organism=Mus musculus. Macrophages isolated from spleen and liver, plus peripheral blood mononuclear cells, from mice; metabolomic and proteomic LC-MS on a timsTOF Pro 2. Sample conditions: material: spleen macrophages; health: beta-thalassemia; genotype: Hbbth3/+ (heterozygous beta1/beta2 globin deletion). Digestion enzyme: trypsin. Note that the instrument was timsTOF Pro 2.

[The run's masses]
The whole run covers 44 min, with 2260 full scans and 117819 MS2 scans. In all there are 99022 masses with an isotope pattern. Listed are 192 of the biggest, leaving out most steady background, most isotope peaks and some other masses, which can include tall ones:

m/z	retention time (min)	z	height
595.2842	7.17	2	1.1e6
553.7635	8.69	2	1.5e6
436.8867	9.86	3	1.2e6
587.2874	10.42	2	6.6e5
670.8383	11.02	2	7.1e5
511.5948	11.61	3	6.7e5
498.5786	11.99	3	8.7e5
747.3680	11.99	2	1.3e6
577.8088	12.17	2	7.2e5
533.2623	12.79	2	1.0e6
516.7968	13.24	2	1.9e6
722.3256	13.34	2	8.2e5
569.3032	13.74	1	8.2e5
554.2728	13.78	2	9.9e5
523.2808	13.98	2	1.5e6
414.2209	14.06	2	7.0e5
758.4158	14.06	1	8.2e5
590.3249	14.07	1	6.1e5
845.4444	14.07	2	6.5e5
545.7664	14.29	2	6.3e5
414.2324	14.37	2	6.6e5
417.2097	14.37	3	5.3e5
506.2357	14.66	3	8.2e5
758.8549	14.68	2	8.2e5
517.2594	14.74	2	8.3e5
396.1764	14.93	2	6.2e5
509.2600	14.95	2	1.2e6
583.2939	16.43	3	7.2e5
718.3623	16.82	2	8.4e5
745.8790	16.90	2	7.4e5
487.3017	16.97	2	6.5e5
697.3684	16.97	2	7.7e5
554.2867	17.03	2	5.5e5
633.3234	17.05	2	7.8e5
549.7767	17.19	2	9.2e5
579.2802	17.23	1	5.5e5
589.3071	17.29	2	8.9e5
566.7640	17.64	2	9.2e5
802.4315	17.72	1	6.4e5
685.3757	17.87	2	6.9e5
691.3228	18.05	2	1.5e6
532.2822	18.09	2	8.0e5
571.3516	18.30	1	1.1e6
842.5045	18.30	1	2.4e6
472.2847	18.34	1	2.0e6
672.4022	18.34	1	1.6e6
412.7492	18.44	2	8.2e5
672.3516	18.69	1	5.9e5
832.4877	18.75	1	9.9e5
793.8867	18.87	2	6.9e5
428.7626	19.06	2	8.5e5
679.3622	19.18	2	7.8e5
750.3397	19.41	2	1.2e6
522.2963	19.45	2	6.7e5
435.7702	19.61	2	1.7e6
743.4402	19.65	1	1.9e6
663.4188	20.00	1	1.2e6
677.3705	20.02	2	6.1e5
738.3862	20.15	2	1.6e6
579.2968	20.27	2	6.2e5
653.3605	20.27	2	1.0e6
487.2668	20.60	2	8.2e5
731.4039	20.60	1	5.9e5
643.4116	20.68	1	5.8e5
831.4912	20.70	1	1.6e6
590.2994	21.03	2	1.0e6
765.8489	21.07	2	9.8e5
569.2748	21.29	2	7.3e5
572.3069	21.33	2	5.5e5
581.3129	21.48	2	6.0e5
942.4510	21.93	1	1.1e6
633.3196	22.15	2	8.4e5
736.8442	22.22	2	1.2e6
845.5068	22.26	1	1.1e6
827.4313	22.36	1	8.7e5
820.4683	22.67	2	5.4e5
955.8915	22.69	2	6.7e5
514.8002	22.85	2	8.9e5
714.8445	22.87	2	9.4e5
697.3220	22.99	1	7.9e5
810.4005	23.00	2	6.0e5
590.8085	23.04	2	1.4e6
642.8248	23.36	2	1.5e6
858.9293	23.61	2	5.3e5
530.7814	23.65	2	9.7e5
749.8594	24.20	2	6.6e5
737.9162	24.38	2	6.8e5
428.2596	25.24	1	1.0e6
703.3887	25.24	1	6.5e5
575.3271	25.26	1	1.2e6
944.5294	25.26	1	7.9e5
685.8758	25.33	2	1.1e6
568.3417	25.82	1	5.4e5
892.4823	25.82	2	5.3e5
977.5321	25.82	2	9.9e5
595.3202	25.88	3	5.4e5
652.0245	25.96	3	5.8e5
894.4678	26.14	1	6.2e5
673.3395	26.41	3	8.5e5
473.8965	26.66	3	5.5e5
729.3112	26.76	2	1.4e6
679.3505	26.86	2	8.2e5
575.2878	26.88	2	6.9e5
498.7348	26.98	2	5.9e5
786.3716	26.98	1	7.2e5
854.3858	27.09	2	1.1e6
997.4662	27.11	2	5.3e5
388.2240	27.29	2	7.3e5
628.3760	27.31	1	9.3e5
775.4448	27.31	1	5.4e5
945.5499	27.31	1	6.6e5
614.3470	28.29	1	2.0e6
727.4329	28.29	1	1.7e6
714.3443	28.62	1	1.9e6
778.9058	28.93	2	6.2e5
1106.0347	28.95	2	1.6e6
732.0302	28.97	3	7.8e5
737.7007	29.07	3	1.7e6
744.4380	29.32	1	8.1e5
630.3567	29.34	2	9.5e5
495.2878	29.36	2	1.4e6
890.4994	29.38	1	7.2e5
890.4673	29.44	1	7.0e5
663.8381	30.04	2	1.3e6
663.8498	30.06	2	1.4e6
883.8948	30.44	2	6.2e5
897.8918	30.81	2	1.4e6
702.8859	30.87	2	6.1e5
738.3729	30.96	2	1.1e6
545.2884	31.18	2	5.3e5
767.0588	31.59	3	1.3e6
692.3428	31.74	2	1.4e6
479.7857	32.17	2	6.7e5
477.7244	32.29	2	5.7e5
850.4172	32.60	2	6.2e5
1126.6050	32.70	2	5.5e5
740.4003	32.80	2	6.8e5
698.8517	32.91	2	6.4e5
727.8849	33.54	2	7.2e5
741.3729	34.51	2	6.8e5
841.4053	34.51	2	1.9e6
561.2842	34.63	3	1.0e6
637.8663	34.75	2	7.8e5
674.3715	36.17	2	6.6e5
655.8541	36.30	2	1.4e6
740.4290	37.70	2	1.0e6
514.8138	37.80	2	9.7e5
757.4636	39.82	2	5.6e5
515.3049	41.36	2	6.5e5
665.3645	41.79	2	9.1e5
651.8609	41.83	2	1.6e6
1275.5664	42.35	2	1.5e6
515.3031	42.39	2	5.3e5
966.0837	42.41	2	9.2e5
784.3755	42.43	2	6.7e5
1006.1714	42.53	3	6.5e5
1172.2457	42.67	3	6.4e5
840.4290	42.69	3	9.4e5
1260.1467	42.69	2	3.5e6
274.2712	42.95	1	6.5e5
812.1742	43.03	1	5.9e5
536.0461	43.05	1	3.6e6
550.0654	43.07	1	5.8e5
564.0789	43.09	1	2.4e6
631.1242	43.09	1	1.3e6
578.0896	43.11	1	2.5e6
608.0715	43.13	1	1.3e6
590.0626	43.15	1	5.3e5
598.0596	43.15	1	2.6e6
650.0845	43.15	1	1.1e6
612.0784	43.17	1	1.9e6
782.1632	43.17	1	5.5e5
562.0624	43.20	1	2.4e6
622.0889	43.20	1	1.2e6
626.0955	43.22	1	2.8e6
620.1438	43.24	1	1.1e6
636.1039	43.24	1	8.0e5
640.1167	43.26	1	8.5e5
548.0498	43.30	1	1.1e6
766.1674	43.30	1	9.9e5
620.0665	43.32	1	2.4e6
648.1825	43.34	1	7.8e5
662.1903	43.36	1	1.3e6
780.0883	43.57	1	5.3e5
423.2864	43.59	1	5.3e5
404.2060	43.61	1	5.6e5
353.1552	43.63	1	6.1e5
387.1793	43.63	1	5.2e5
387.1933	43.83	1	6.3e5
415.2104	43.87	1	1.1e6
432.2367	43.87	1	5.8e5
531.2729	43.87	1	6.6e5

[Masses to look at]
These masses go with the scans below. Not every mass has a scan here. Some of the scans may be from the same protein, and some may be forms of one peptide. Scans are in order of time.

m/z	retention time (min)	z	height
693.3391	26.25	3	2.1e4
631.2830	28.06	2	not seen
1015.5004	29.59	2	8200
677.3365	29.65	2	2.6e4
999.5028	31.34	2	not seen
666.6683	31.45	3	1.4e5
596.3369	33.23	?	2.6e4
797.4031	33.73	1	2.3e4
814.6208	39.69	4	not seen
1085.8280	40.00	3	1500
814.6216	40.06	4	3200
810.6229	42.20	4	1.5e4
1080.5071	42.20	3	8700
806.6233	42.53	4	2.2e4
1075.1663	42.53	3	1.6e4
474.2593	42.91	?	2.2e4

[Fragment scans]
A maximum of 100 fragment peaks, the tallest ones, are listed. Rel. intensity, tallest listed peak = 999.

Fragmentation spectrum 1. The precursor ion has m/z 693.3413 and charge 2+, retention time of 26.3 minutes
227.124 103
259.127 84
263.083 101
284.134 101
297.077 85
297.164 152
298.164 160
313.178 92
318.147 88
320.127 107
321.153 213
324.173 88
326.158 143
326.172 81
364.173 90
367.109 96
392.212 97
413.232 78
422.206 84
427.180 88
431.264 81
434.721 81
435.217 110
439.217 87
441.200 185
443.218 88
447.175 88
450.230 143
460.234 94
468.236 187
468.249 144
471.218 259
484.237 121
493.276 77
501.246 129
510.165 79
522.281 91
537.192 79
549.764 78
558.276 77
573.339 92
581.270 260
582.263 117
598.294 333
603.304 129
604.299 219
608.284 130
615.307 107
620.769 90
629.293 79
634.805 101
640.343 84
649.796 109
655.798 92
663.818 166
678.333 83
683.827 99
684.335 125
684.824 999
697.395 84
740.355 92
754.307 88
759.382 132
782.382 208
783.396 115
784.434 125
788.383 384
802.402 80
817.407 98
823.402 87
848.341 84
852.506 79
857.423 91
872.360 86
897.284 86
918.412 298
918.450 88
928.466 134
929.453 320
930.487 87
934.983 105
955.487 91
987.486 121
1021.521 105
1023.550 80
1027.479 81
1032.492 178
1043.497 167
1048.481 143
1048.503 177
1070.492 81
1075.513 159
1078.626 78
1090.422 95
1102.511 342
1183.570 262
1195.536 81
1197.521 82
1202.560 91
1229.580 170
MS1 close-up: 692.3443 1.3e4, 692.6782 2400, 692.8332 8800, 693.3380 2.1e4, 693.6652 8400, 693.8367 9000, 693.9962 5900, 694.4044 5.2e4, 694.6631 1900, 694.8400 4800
Likeliest peptide: RWNFPSPYYR, 99%
Protein: Tartrate-resistant acid phosphatase type 5 (Acp5, Q05117)
Peaks accounted for:
y2-NH3: 321.153
b2-NH3: 326.158
b3-H2O: 439.217
b7++: 443.218
y3: 501.246
y4-NH3: 581.270
y4: 598.294
b4: 604.299
precursor-H2O++: 684.335
precursor-NH3++: 684.824
y6: 782.382
b6: 788.383
y7: 929.453
y8: 1043.497
b8: 1048.503
y9: 1229.580

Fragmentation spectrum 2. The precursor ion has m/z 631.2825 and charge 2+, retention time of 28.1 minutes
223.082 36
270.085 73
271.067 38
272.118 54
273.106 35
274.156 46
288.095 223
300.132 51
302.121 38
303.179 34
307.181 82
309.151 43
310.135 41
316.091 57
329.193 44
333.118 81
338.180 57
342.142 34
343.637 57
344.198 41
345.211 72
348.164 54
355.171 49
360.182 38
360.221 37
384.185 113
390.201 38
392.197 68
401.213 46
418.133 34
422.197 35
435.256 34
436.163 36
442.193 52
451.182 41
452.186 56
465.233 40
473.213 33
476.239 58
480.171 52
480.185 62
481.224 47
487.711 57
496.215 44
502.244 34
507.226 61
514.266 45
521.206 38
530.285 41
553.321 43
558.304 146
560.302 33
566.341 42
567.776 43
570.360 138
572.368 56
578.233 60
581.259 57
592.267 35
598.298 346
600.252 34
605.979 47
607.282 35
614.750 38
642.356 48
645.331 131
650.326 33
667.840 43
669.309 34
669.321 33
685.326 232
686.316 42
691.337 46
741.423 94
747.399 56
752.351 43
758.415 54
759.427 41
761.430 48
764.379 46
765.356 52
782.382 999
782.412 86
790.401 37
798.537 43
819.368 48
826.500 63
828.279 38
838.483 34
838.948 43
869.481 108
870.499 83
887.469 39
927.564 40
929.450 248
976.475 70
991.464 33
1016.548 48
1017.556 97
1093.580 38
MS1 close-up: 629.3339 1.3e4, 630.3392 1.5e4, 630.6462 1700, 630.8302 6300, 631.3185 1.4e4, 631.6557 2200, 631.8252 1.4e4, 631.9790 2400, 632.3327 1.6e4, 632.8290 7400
Against scan 1, the neutral mass is about 124.12 Da lighter. The peaks in common include that scan's y4, y6 and y7. Shifted by that mass: scan 1's b4 to 480.185 (b3 here).
Likeliest peptide: W[+31.9898]NFPSPYYR, 85%
Protein: Tartrate-resistant acid phosphatase type 5 (Acp5, Q05117)
Peaks accounted for:
b2-NH3: 316.091
b2: 333.118
y2: 338.180
a3: 452.186
y7++: 465.233
b3: 480.185
y4: 598.298
y5: 685.326
y6-H2O: 764.379
y6-NH3: 765.356
y6: 782.382
y7: 929.450

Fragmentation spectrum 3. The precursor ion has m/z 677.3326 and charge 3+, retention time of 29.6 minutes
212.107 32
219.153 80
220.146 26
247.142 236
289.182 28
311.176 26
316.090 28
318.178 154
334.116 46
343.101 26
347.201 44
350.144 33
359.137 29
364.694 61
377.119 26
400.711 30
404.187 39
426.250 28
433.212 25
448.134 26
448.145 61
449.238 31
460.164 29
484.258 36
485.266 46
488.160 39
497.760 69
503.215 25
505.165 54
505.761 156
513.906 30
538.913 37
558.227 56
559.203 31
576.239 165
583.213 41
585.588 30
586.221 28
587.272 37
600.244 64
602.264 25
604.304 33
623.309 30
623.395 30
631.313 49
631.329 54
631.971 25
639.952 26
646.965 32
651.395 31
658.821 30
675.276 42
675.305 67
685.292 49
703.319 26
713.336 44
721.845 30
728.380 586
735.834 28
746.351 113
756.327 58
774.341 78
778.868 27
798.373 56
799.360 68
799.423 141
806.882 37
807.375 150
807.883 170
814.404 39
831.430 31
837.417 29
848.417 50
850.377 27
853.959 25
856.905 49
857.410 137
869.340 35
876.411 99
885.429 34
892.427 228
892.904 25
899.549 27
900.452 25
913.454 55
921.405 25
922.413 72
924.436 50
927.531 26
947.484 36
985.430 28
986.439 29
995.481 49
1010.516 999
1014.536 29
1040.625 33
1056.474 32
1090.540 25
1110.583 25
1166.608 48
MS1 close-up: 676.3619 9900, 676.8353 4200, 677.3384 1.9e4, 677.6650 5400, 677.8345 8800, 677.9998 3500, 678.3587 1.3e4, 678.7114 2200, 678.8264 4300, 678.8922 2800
Likeliest peptide: FVAVGDW[+31.9898]GGVPNAPFHTAR, 50%
Protein: Tartrate-resistant acid phosphatase type 5 (Acp5, Q05117), if the peptide is right
Peaks accounted for:
a2: 219.153
b2: 247.142
b3: 318.178
y3: 347.201
y6++: 364.694
internal GDW[+31.9898]G: 448.145
y4: 484.258
y9++: 505.761
y5: 631.329
y6: 728.380
y14++: 778.868
y15-H2O++: 798.373
y7: 799.423
b7: 807.375
y16++: 856.905
y17++: 892.427
y8: 913.454
b9: 921.405
y9: 1010.516
y11: 1166.608

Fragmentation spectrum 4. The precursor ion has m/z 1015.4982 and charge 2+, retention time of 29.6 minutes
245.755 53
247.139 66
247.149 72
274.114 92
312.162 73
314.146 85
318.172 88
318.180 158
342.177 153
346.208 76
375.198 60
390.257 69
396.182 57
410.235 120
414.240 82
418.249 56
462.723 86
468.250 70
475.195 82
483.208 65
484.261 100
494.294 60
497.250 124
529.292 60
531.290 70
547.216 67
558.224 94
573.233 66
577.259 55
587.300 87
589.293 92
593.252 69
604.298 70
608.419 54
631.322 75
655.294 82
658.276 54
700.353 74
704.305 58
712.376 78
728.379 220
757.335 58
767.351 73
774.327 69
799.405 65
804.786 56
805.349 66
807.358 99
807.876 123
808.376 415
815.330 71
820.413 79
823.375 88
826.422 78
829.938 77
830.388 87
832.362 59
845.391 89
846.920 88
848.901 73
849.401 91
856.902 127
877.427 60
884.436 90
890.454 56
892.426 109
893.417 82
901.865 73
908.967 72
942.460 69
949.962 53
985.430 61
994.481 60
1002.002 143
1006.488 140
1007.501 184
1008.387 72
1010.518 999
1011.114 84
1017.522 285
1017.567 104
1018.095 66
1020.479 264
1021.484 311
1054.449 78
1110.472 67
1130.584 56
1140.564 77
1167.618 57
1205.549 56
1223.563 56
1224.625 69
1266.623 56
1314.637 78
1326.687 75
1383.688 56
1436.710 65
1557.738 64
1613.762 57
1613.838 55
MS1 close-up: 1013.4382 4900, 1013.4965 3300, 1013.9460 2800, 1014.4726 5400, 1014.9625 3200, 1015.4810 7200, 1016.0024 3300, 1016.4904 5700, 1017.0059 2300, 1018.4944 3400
Likeliest peptide: FVAVGDW[+31.9898]GGVPNAPFHTAR, 85%
Protein: Tartrate-resistant acid phosphatase type 5 (Acp5, Q05117)
Peaks accounted for:
b2: 247.149
b3: 318.180
y4: 484.261
y9-NH3++: 497.250
b6: 589.293
y5: 631.322
y6: 728.379
b7: 807.358
y16++: 856.902
y17++: 892.426
precursor-H2O++: 1006.488
y9: 1010.518
b10: 1020.479
b10 isotope: 1021.484
y15: 1613.762

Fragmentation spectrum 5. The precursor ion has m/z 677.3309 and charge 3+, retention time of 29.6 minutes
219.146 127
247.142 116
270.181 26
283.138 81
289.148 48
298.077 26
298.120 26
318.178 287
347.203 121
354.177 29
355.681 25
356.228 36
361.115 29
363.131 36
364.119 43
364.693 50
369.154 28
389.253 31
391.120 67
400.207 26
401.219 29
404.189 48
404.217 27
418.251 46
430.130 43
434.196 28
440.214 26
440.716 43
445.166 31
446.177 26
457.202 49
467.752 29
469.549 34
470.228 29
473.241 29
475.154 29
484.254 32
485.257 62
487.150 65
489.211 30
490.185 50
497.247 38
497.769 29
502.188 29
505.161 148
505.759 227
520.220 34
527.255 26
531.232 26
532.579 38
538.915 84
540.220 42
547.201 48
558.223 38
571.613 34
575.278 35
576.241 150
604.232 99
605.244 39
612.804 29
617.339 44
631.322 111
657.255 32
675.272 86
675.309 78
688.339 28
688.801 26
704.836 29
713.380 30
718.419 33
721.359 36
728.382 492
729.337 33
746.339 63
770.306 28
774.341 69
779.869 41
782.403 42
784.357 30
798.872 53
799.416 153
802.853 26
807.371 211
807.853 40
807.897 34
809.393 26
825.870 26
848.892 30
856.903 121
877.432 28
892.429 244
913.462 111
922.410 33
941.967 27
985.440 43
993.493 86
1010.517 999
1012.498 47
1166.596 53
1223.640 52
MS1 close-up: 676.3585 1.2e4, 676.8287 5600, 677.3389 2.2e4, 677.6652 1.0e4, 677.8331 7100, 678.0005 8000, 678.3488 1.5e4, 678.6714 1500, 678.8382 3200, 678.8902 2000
The same neutral mass as scan 4, at another charge and at about the same time. Recurring here: that scan's b3, b7, y4, y5, y6, y9, y16++ and y17++.
Likeliest peptide: FVAVGDW[+31.9898]GGVPNAPFHTAR, 75%
Protein: Tartrate-resistant acid phosphatase type 5 (Acp5, Q05117), if the peptide is right
Peaks accounted for:
a2: 219.146
b2: 247.142
internal VAV: 270.181
internal PNA: 283.138
b3: 318.178
y3: 347.203
y6-H2O++: 355.681
y6++: 364.693
internal GDW[+31.9898]: 391.120
y7++: 400.207
y4: 484.254
y9-NH3++: 497.247
y9++: 505.759
internal PNAPF: 527.255
y5: 631.322
y13++: 721.359
y6: 728.382
y7-NH3: 782.403
y15-NH3++: 798.872
y7: 799.416
b7: 807.371
y16++: 856.903
y17++: 892.429
y8: 913.462
y18++: 941.967
y9-NH3: 993.493
y9: 1010.517
y11: 1166.596
y12: 1223.640

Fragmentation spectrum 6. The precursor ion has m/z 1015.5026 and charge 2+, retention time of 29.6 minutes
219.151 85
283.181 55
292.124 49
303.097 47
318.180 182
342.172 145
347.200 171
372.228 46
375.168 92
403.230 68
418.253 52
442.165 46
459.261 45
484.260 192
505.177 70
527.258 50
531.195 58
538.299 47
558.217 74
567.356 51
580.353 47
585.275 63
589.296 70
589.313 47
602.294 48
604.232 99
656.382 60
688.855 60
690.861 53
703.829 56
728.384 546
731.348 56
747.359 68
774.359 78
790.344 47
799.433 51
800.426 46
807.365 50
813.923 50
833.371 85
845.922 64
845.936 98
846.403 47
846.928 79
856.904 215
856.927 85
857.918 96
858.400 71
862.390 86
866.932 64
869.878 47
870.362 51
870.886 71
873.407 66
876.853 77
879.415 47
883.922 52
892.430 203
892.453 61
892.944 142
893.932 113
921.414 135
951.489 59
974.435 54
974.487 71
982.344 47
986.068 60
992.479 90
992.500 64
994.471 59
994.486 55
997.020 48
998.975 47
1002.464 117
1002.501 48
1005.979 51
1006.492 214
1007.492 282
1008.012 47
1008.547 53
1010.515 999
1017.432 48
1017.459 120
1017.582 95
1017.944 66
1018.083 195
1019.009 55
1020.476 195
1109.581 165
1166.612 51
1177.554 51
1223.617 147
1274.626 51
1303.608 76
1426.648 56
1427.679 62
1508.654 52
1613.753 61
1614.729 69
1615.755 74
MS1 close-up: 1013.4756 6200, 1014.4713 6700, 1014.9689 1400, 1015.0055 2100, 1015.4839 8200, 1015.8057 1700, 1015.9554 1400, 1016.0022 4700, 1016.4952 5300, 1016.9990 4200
The same precursor as scan 4 and at about the same time. Shared peaks include scan 4's b7, b10, y4, y6, y9, y15, y16++ and y17++.
Likeliest peptide: FVAVGDW[+31.9898]GGVPNAPFHTAR, 90%
Protein: Tartrate-resistant acid phosphatase type 5 (Acp5, Q05117)
Peaks accounted for:
a2: 219.151
b3: 318.180
y3: 347.200
y4: 484.260
internal PNAPF: 527.258
b6: 589.296
y6: 728.384
y7: 799.433
b7: 807.365
y16++: 856.904
b17-H2O++: 883.922
y17++: 892.430
b9: 921.414
a10: 992.479
y9-H2O: 992.500
b10-H2O: 1002.464
precursor-H2O++: 1006.492
y9: 1010.515
b10: 1020.476
y10: 1109.581
y11: 1166.612
y12: 1223.617
y15: 1613.753

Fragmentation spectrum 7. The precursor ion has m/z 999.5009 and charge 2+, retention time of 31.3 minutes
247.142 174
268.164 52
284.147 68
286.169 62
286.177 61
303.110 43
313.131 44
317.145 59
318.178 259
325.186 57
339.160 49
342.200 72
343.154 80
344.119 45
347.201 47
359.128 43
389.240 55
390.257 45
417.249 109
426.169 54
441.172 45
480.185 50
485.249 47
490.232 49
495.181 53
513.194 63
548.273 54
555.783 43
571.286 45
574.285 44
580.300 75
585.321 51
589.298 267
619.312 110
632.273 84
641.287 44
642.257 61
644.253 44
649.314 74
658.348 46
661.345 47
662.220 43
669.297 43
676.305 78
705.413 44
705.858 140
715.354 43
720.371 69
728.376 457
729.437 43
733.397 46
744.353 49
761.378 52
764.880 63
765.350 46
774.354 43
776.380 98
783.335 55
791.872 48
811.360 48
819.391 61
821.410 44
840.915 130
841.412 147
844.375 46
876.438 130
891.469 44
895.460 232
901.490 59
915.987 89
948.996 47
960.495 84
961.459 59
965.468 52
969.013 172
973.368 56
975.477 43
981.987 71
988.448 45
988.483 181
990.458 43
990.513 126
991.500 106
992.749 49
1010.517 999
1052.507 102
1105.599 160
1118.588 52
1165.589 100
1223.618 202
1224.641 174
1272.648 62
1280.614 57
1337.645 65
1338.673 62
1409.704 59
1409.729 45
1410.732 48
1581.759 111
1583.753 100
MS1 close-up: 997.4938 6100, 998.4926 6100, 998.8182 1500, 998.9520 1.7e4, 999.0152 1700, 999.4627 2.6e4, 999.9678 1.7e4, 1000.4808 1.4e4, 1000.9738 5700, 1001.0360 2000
Relative to scan 4, this peptide measures about 31.99 Da lighter. Shared peaks include that scan's b2, b3, b6, y6 and y9. Shifted by that mass, divided by the ion's charge: scan 4's b10 to 988.483, y15 to 1581.759, y16++ to 840.915, y17++ to 876.438.
Likeliest peptide: FVAVGDWGGVPNAPFHTAR, 90%
Protein: Tartrate-resistant acid phosphatase type 5 (Acp5, Q05117)
Peaks accounted for:
b2: 247.142
b3: 318.178
y3: 347.201
b4: 417.249
b6-H2O: 571.286
b6: 589.298
y6: 728.376
y16++: 840.915
y16++ isotope: 841.412
y17++: 876.438
y8-H2O: 895.460
a10: 960.495
b10: 988.483
precursor-H2O++: 990.513
y9: 1010.517
y12: 1223.618
y13: 1409.704
y15: 1581.759
Apparently also in the isolation window: YFDSFGDLSSASAIM[+15.9949]GNAK (2+, m/z 998.95): b4 513.194, y7 720.371, y10 965.468, y11 1052.507, y12 1165.589, y13 1280.614

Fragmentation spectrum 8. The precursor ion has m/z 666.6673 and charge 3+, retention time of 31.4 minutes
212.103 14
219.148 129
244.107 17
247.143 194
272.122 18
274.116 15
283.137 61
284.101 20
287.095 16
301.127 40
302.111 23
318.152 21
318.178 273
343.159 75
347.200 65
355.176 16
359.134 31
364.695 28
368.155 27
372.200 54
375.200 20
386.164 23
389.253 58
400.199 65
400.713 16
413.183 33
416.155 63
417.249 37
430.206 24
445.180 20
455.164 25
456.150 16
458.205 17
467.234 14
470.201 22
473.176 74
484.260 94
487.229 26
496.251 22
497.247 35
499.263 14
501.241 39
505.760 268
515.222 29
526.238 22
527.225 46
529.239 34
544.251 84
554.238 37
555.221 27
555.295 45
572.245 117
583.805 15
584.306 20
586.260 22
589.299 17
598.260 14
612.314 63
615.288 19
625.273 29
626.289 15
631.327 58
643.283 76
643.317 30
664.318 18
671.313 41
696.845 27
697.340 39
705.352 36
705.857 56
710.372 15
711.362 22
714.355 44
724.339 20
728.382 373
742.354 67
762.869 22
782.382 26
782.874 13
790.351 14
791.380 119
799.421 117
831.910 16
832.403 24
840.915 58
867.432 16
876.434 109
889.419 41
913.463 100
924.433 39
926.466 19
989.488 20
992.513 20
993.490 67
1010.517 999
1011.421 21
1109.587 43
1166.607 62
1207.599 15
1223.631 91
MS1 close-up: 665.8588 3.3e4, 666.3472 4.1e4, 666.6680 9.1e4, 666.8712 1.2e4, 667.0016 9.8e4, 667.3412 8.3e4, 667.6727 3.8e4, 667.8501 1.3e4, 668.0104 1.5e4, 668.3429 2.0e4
The same neutral mass as scan 7, at another charge and at about the same time. The peaks in common include that scan's b4, b6, y3, y6, y9, y12, y16++ and y17++.
Likeliest peptide: FVAVGDWGGVPNAPFHTAR, 99%
Protein: Tartrate-resistant acid phosphatase type 5 (Acp5, Q05117)
Peaks accounted for:
internal PN: 212.103
a2: 219.148
internal WG: 244.107
b2: 247.143
internal VGD: 272.122
internal DW-CO: 274.116
internal PNA: 283.137
internal WGG: 301.127
internal DW: 302.111
b3: 318.178
internal AVGD: 343.159
y3: 347.200
internal GDW: 359.134
y6++: 364.695
a4: 389.253
internal WGGV: 400.199
internal GDWG: 416.155
b4: 417.249
internal NAPF: 430.206
internal VGDW: 458.205
y4-NH3: 467.234
y4: 484.260
y9-NH3++: 497.247
y9++: 505.760
y10++: 555.295
y11++: 583.805
y11++ isotope: 584.306
b6: 589.299
y12++: 612.314
y5: 631.327
internal PNAPFH: 664.318
y13-NH3++: 696.845
y13-NH3++ isotope: 697.340
y13++: 705.352
y13++ isotope: 705.857
y6-H2O: 710.372
y6-NH3: 711.362
y6: 728.382
y14++: 762.869
y15-NH3++: 782.874
y15++: 791.380
y7: 799.421
y16-H2O++: 831.910
b8: 832.403
y16++: 840.915
y17-H2O++: 867.432
y17++: 876.434
b9: 889.419
y8: 913.463
y9-H2O: 992.513
y9-NH3: 993.490
y9: 1010.517
y10: 1109.587
y11: 1166.607
y12: 1223.631

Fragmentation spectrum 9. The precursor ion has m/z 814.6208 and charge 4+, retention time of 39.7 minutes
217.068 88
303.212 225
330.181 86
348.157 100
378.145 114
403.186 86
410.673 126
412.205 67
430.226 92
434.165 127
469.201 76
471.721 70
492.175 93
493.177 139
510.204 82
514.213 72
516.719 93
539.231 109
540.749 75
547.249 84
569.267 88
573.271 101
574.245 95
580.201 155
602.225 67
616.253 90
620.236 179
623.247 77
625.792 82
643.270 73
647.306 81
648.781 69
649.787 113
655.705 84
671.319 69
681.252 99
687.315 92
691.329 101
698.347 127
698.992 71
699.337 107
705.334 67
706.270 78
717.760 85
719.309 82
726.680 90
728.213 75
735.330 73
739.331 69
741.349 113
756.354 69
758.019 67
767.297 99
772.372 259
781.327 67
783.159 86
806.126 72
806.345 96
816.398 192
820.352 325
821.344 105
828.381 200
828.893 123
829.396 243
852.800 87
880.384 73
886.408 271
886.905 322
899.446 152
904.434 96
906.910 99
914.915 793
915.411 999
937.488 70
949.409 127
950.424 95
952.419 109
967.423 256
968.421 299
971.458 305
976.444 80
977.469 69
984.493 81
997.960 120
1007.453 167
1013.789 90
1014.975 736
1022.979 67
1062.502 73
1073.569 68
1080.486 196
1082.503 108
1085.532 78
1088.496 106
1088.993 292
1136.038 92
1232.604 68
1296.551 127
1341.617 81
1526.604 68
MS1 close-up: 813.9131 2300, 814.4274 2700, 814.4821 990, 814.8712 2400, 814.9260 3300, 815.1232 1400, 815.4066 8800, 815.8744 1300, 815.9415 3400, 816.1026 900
Likeliest peptide: TVQTM[+15.9949]GADFIM[+15.9949]SLGDNFYFTGVHDASDKR, 99%
Protein: Tartrate-resistant acid phosphatase type 5 (Acp5, Q05117)
Peaks accounted for:
y2: 303.212
internal IM[+15.9949]S: 348.157
b4: 430.226
internal GDNF: 434.165
b7-H2O: 687.315
y6: 691.329
y12++: 698.347
b7: 705.334
b8-CH4SO: 756.354
b8: 820.352
y14++: 828.893
y14++ isotope: 829.396
y15++: 886.408
y15++ isotope: 886.905
y16++: 914.915
y16++ isotope: 915.411
b9-H2O: 949.409
b9: 967.423
b9 isotope: 968.421
y17++: 971.458
y26+++: 976.444
y9: 984.493
y18++: 1014.975
b10-H2O: 1062.502
b10: 1080.486
y10: 1085.532
y19++: 1088.496
y20-H2O++: 1136.038
y11: 1232.604
b12-H2O: 1296.551

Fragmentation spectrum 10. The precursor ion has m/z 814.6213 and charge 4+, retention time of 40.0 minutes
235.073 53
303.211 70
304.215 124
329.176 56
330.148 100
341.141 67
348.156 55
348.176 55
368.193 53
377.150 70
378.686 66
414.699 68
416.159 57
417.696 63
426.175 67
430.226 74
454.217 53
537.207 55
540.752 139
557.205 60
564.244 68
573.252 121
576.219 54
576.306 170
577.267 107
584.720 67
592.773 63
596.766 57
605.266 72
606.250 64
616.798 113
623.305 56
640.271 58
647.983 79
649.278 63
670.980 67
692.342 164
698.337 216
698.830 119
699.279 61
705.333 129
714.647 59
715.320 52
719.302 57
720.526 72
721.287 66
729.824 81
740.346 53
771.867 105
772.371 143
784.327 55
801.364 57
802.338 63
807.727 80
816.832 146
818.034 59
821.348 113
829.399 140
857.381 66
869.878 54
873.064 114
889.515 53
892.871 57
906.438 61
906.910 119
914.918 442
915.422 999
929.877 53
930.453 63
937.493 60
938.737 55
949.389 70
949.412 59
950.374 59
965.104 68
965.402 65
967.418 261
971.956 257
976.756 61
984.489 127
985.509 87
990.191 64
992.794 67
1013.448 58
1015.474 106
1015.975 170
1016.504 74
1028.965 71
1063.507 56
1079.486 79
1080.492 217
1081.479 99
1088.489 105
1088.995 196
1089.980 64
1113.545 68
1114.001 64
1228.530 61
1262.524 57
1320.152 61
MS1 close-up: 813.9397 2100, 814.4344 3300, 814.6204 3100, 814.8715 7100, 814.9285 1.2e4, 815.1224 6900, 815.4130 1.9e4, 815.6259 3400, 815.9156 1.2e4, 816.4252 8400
The same precursor as scan 9 and at about the same time. Recurring here: scan 9's b7, b9, b10, y2, y9, y12++, y16++ and y19++.
Likeliest peptide: TVQTM[+15.9949]GADFIM[+15.9949]SLGDNFYFTGVHDASDKR, 99%
Protein: Tartrate-resistant acid phosphatase type 5 (Acp5, Q05117)
Peaks accounted for:
y2: 303.211
b3: 329.176
internal IM[+15.9949]S-H2O: 330.148
internal IM[+15.9949]S: 348.156
internal QTM[+15.9949]: 377.150
y7++: 414.699
b4: 430.226
y5: 576.306
b5: 577.267
y11++: 616.798
y17+++: 647.983
y12++: 698.337
b7: 705.333
y13++: 771.867
y13++ isotope: 772.371
b8-H2O: 802.338
y16++: 914.918
b9-H2O: 949.412
b9-NH3: 950.374
b9: 967.418
y9: 984.489
b10-CH4SO: 1016.504
y19-H2O++: 1079.486
b10: 1080.492
y19++: 1088.489
y19++ isotope: 1088.995

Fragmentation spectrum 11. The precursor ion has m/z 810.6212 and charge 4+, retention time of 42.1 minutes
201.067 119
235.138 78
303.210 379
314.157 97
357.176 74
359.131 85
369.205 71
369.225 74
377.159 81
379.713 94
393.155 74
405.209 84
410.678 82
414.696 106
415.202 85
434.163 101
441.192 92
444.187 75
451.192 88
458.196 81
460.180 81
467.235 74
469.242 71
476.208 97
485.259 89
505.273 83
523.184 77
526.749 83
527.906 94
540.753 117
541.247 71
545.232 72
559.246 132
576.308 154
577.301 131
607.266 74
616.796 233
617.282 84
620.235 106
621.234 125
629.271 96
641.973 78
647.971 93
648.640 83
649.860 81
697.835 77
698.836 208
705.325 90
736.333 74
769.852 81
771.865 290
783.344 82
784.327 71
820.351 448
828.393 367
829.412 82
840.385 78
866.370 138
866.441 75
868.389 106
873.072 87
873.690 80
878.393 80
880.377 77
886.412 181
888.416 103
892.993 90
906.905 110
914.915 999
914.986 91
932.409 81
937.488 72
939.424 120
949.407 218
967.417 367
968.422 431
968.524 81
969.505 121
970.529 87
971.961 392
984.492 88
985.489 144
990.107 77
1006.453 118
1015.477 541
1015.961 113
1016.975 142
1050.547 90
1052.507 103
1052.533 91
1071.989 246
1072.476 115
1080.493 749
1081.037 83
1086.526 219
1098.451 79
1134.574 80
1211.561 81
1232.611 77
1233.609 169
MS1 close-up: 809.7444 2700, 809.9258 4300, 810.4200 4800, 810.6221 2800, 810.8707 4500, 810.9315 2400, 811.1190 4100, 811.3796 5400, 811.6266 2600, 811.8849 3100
Compared with scan 9, the neutral mass is about 16.00 Da lighter. Shared peaks include that scan's b8, b9, b10, y2, y9, y11, y15++ and y16++.
Likeliest peptide: TVQTM[+15.9949]GADFIMSLGDNFYFTGVHDASDKR, 99%
Protein: Tartrate-resistant acid phosphatase type 5 (Acp5, Q05117)
Peaks accounted for:
y2: 303.210
y7++: 414.696
internal GDNF: 434.163
y4: 505.273
b5-H2O: 559.246
y5: 576.308
y11++: 616.796
y17+++: 647.971
b7: 705.325
y13++: 771.865
b8: 820.351
y7: 828.393
y15++: 886.412
y24+++: 888.416
y16++: 914.915
a9: 939.424
b9-H2O: 949.407
b9: 967.417
b9 isotope: 968.422
y9: 984.492
y18-NH3++: 1006.453
a10: 1052.507
y19-NH3++: 1071.989
b10: 1080.493
b11: 1211.561
y11: 1232.611

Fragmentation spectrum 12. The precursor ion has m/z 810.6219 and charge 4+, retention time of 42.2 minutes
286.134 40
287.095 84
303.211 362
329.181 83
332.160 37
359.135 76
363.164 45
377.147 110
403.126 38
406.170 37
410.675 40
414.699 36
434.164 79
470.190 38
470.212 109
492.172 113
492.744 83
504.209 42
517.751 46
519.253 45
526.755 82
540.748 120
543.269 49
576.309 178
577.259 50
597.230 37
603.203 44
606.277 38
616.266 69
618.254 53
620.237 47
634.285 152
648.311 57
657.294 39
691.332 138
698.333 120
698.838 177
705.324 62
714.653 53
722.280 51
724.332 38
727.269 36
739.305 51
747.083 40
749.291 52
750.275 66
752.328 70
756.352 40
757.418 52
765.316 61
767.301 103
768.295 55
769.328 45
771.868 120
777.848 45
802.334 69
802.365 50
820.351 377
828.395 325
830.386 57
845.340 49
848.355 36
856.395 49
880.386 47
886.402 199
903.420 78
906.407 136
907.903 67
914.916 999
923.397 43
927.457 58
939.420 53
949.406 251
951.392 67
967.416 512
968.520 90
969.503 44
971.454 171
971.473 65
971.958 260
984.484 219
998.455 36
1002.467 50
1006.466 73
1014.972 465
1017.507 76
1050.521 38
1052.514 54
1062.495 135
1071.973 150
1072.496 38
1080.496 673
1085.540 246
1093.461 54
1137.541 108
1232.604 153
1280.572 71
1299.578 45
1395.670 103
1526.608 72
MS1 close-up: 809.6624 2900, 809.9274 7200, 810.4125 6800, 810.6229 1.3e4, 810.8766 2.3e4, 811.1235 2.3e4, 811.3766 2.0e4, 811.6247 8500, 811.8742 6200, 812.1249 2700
The same precursor as scan 11 and at about the same time. The peaks in common include that scan's y5, y7, y7++, y9, y11, y13++, y15++ and y16++.
Likeliest peptide: TVQTM[+15.9949]GADFIMSLGDNFYFTGVHDASDKR, 99%
Protein: Tartrate-resistant acid phosphatase type 5 (Acp5, Q05117)
Peaks accounted for:
internal GDN: 287.095
y2: 303.211
b3: 329.181
internal IMS: 332.160
internal QTM[+15.9949]-H2O: 359.135
internal QTM[+15.9949]: 377.147
y7++: 414.699
internal GDNF: 434.164
y9++: 492.744
y10++: 543.269
y5: 576.309
b5: 577.259
b6-H2O: 616.266
b6: 634.285
y6: 691.332
y12++: 698.333
y12++ isotope: 698.838
b7: 705.324
b8-CH4SO: 756.352
y13++: 771.868
b8-H2O: 802.334
b8: 820.351
y7: 828.395
y15++: 886.402
b9-CH4SO: 903.420
y16-NH3++: 906.407
y16++: 914.916
y8: 927.457
a9: 939.420
b9-H2O: 949.406
b9: 967.416
y17++: 971.454
y17++ isotope: 971.958
y9: 984.484
y18-NH3++: 1006.466
y18++: 1014.972
b10-H2O: 1062.495
y19-NH3++: 1071.973
b10: 1080.496
y10: 1085.540
y11: 1232.604
b12-H2O: 1280.572
y12: 1395.670

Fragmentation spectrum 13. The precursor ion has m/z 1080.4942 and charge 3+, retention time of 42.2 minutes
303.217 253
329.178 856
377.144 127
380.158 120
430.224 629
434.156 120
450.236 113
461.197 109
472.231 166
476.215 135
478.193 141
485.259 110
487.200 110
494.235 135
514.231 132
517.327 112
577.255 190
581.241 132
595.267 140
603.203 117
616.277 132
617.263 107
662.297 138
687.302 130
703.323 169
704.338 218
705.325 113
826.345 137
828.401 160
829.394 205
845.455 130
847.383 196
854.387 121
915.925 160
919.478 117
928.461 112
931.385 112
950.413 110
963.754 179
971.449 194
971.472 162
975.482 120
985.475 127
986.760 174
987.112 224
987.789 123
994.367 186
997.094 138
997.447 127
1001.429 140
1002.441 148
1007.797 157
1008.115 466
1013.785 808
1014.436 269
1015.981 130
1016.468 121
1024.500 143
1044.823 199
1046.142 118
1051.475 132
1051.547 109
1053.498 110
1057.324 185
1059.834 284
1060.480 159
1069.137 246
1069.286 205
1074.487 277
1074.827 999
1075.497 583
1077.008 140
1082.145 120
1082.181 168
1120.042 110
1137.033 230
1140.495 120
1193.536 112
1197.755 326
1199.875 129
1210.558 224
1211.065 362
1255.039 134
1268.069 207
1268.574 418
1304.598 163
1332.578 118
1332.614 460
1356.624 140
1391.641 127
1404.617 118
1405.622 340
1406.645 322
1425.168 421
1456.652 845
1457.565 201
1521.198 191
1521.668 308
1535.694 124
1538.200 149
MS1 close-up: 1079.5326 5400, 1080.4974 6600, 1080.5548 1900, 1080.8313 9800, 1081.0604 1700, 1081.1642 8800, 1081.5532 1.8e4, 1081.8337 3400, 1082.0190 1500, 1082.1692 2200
The same neutral mass as scan 12, at another charge and at about the same time. The peaks in common include that scan's b3, b5, b7, y2, y7 and y17++.
Likeliest peptide: TVQTM[+15.9949]GADFIMSLGDNFYFTGVHDASDKR, 90%
Protein: Tartrate-resistant acid phosphatase type 5 (Acp5, Q05117)
Peaks accounted for:
y2: 303.217
b3: 329.178
internal QTM[+15.9949]: 377.144
b4: 430.224
internal VQTM[+15.9949]: 476.215
b5: 577.255
b6-H2O: 616.277
b6-NH3: 617.263
b7-H2O: 687.302
b7: 705.325
y7: 828.401
y17++: 971.449
y27+++: 1013.785
precursor-H2O+++: 1074.487
precursor-NH3+++: 1074.827
y20++: 1137.033
b11-H2O: 1193.536
y21++: 1210.558
y21++ isotope: 1211.065
y22++: 1268.069
y22++ isotope: 1268.574
b24++: 1332.578
y25++: 1405.622

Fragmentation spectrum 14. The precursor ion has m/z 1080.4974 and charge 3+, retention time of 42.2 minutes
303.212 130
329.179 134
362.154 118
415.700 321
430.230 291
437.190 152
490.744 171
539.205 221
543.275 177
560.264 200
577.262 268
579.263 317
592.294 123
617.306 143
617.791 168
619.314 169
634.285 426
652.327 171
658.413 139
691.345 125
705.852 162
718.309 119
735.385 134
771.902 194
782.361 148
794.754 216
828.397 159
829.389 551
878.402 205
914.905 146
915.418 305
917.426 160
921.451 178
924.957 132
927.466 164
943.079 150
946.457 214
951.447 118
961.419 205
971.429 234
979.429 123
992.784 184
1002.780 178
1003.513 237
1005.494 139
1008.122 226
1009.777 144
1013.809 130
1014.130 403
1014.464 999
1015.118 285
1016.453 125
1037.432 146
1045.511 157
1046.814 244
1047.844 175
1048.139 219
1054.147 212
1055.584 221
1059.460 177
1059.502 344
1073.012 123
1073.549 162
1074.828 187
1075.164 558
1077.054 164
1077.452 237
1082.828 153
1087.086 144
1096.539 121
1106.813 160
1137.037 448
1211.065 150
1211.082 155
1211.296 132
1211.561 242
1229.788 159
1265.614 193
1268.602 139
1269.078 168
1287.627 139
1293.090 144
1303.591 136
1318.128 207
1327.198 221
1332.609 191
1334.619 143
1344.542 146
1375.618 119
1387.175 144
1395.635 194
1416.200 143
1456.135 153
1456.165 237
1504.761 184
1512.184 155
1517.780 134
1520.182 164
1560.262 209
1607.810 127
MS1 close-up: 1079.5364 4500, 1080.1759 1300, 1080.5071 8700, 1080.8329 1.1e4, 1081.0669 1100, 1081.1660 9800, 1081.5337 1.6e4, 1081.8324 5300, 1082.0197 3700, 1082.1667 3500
Same precursor as scan 13 and at about the same time. Recurring here: that scan's b3, b4, b5, y2, y7 and y20++.
Likeliest peptide: TVQTM[+15.9949]GADFIMSLGDNFYFTGVHDASDKR, 98%
Protein: Tartrate-resistant acid phosphatase type 5 (Acp5, Q05117)
Peaks accounted for:
y2: 303.212
b3: 329.179
b4: 430.230
y10++: 543.275
b5: 577.262
b6: 634.285
y6: 691.345
y7: 828.397
y16++: 914.905
y8: 927.466
y28+++: 1046.814
precursor-NH3+++: 1074.828
precursor-NH3+++ isotope: 1075.164
y20++: 1137.037
b11: 1211.561
y23++: 1303.591
b24++: 1332.609
y26++: 1456.165
y27++: 1520.182

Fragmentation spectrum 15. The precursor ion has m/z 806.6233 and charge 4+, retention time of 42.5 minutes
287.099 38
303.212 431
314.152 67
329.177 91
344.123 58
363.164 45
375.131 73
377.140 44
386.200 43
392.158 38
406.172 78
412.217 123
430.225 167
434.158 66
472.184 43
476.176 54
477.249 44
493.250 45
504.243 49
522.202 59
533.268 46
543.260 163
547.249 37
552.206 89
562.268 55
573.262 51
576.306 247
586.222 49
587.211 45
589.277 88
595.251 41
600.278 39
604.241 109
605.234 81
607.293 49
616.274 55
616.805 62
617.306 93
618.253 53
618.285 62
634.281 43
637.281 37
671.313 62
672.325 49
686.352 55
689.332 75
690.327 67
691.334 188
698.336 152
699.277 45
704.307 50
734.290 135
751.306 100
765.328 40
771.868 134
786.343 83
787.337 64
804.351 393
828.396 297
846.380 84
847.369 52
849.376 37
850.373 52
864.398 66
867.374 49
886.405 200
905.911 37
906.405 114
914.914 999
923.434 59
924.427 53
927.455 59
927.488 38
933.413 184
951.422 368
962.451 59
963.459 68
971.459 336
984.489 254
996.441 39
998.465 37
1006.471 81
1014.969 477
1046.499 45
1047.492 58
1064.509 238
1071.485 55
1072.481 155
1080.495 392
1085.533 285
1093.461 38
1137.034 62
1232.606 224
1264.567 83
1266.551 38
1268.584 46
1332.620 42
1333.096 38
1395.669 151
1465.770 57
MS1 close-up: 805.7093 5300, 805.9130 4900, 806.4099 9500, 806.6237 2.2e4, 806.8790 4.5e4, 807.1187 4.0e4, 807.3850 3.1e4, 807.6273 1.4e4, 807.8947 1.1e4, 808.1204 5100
Relative to scan 11, this peptide measures about 15.99 Da lighter. The peaks in common include that scan's y5, y7, y9, y11, y11++, y13++, y15++ and y16++. Shifted by that mass: scan 11's b7 to 689.332, b8 to 804.351, b9 to 951.422, b10 to 1064.509.
Likeliest peptide: TVQTMGADFIMSLGDNFYFTGVHDASDKR, 99%
Protein: Tartrate-resistant acid phosphatase type 5 (Acp5, Q05117)
Peaks accounted for:
internal GDN: 287.099
y2: 303.212
b3: 329.177
internal MGAD: 375.131
b4-H2O: 412.217
b4: 430.225
y10++: 543.260
y5: 576.306
b6-H2O: 600.278
y11++: 616.805
y11++ isotope: 617.306
b6: 618.285
b7-H2O: 671.313
b7: 689.332
y6: 691.334
y12++: 698.336
y13++: 771.868
b8-H2O: 786.343
b8-NH3: 787.337
b8: 804.351
y7: 828.396
y15++: 886.405
y16-H2O++: 905.911
y16-NH3++: 906.405
y16++: 914.914
y8: 927.455
b9-H2O: 933.413
b9: 951.422
y17-H2O++: 962.451
y17++: 971.459
y9: 984.489
y18-NH3++: 1006.471
y18++: 1014.969
b10-H2O: 1046.499
b10-NH3: 1047.492
b10: 1064.509
y19-H2O++: 1071.485
y19++: 1080.495
y10: 1085.533
y20++: 1137.034
y11: 1232.606
b12-H2O: 1264.567
b13: 1395.669

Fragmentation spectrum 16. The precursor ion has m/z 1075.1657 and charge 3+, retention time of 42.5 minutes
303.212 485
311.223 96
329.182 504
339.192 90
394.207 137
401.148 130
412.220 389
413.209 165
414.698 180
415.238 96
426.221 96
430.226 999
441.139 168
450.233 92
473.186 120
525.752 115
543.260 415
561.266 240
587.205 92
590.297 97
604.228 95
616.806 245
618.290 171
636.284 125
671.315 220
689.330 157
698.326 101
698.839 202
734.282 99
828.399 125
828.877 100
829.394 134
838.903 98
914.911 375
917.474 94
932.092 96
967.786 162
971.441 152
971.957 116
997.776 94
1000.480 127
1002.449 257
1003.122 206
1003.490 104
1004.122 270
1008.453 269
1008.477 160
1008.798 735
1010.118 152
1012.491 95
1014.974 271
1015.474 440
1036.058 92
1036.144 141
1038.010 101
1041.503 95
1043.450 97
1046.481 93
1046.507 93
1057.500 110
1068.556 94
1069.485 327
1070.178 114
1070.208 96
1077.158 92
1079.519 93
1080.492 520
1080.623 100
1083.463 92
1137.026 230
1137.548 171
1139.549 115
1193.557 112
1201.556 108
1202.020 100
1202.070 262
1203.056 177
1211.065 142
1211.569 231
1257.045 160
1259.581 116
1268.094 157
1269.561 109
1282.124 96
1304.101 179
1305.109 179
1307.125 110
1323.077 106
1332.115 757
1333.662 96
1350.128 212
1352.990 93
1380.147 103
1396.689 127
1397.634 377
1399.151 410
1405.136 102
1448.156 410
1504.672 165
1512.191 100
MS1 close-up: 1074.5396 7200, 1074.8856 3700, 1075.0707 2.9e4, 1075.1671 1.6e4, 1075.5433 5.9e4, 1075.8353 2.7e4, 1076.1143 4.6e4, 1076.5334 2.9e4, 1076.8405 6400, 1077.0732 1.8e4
The same neutral mass as scan 15, in a different charge state and at about the same time. The peaks in common include that scan's y10++, y11++, y12++, y16++, y17++, y18++, y19++ and y20++.
Likeliest peptide: TVQTMGADFIMSLGDNFYFTGVHDASDKR, 99%
Protein: Tartrate-resistant acid phosphatase type 5 (Acp5, Q05117)
Peaks accounted for:
y2: 303.212
b3: 329.182
b4-H2O: 412.220
b4-NH3: 413.209
y7++: 414.698
b4: 430.226
y10++: 543.260
b5: 561.266
a6: 590.297
y11++: 616.806
b6: 618.290
b7-H2O: 671.315
b7: 689.330
y12++: 698.326
y7: 828.399
y14++: 828.877
y7 isotope: 829.394
y16++: 914.911
y17++: 971.441
y27+++: 1008.453
y18++: 1014.974
y18++ isotope: 1015.474
b10-H2O: 1046.507
precursor-NH3+++: 1069.485
y19++: 1080.492
y20++: 1137.026
y21-H2O++: 1201.556
y21-NH3++: 1202.070
y22-NH3++: 1259.581
y22++: 1268.094
y24++: 1332.115
y25++: 1397.634
y26++: 1448.156
y27++: 1512.191

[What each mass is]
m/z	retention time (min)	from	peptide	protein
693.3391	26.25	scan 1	RWNFPSPYYR	Acp5
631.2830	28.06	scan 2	W[+31.9898]NFPSPYYR	Acp5
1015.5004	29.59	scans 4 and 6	FVAVGDW[+31.9898]GGVPNAPFHTAR	Acp5
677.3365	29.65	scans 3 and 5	FVAVGDW[+31.9898]GGVPNAPFHTAR (uncertain)	Acp5, if the peptide is right
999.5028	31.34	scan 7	FVAVGDWGGVPNAPFHTAR	Acp5
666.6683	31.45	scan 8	FVAVGDWGGVPNAPFHTAR	Acp5
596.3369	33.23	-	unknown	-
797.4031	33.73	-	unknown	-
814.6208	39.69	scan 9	TVQTM[+15.9949]GADFIM[+15.9949]SLGDNFYFTGVHDASDKR	Acp5
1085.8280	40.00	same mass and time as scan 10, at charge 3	TVQTM[+15.9949]GADFIM[+15.9949]SLGDNFYFTGVHDASDKR	Acp5
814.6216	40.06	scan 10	TVQTM[+15.9949]GADFIM[+15.9949]SLGDNFYFTGVHDASDKR	Acp5
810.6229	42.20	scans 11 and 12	TVQTM[+15.9949]GADFIMSLGDNFYFTGVHDASDKR	Acp5
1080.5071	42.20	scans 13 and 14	TVQTM[+15.9949]GADFIMSLGDNFYFTGVHDASDKR	Acp5
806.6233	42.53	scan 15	TVQTMGADFIMSLGDNFYFTGVHDASDKR	Acp5
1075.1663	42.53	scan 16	TVQTMGADFIMSLGDNFYFTGVHDASDKR	Acp5
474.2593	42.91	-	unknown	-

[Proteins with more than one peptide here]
- Scans 1, 2, 4, 6, 7, 8, 9, 10, 11, 12, 13, 14, 15 and 16: 4 peptides of Tartrate-resistant acid phosphatase type 5 (Acp5, Q05117). These scans cover residues 30-48, 59-87 and 131-140 of its 327 residues. Scans 3 and 5 may belong here too.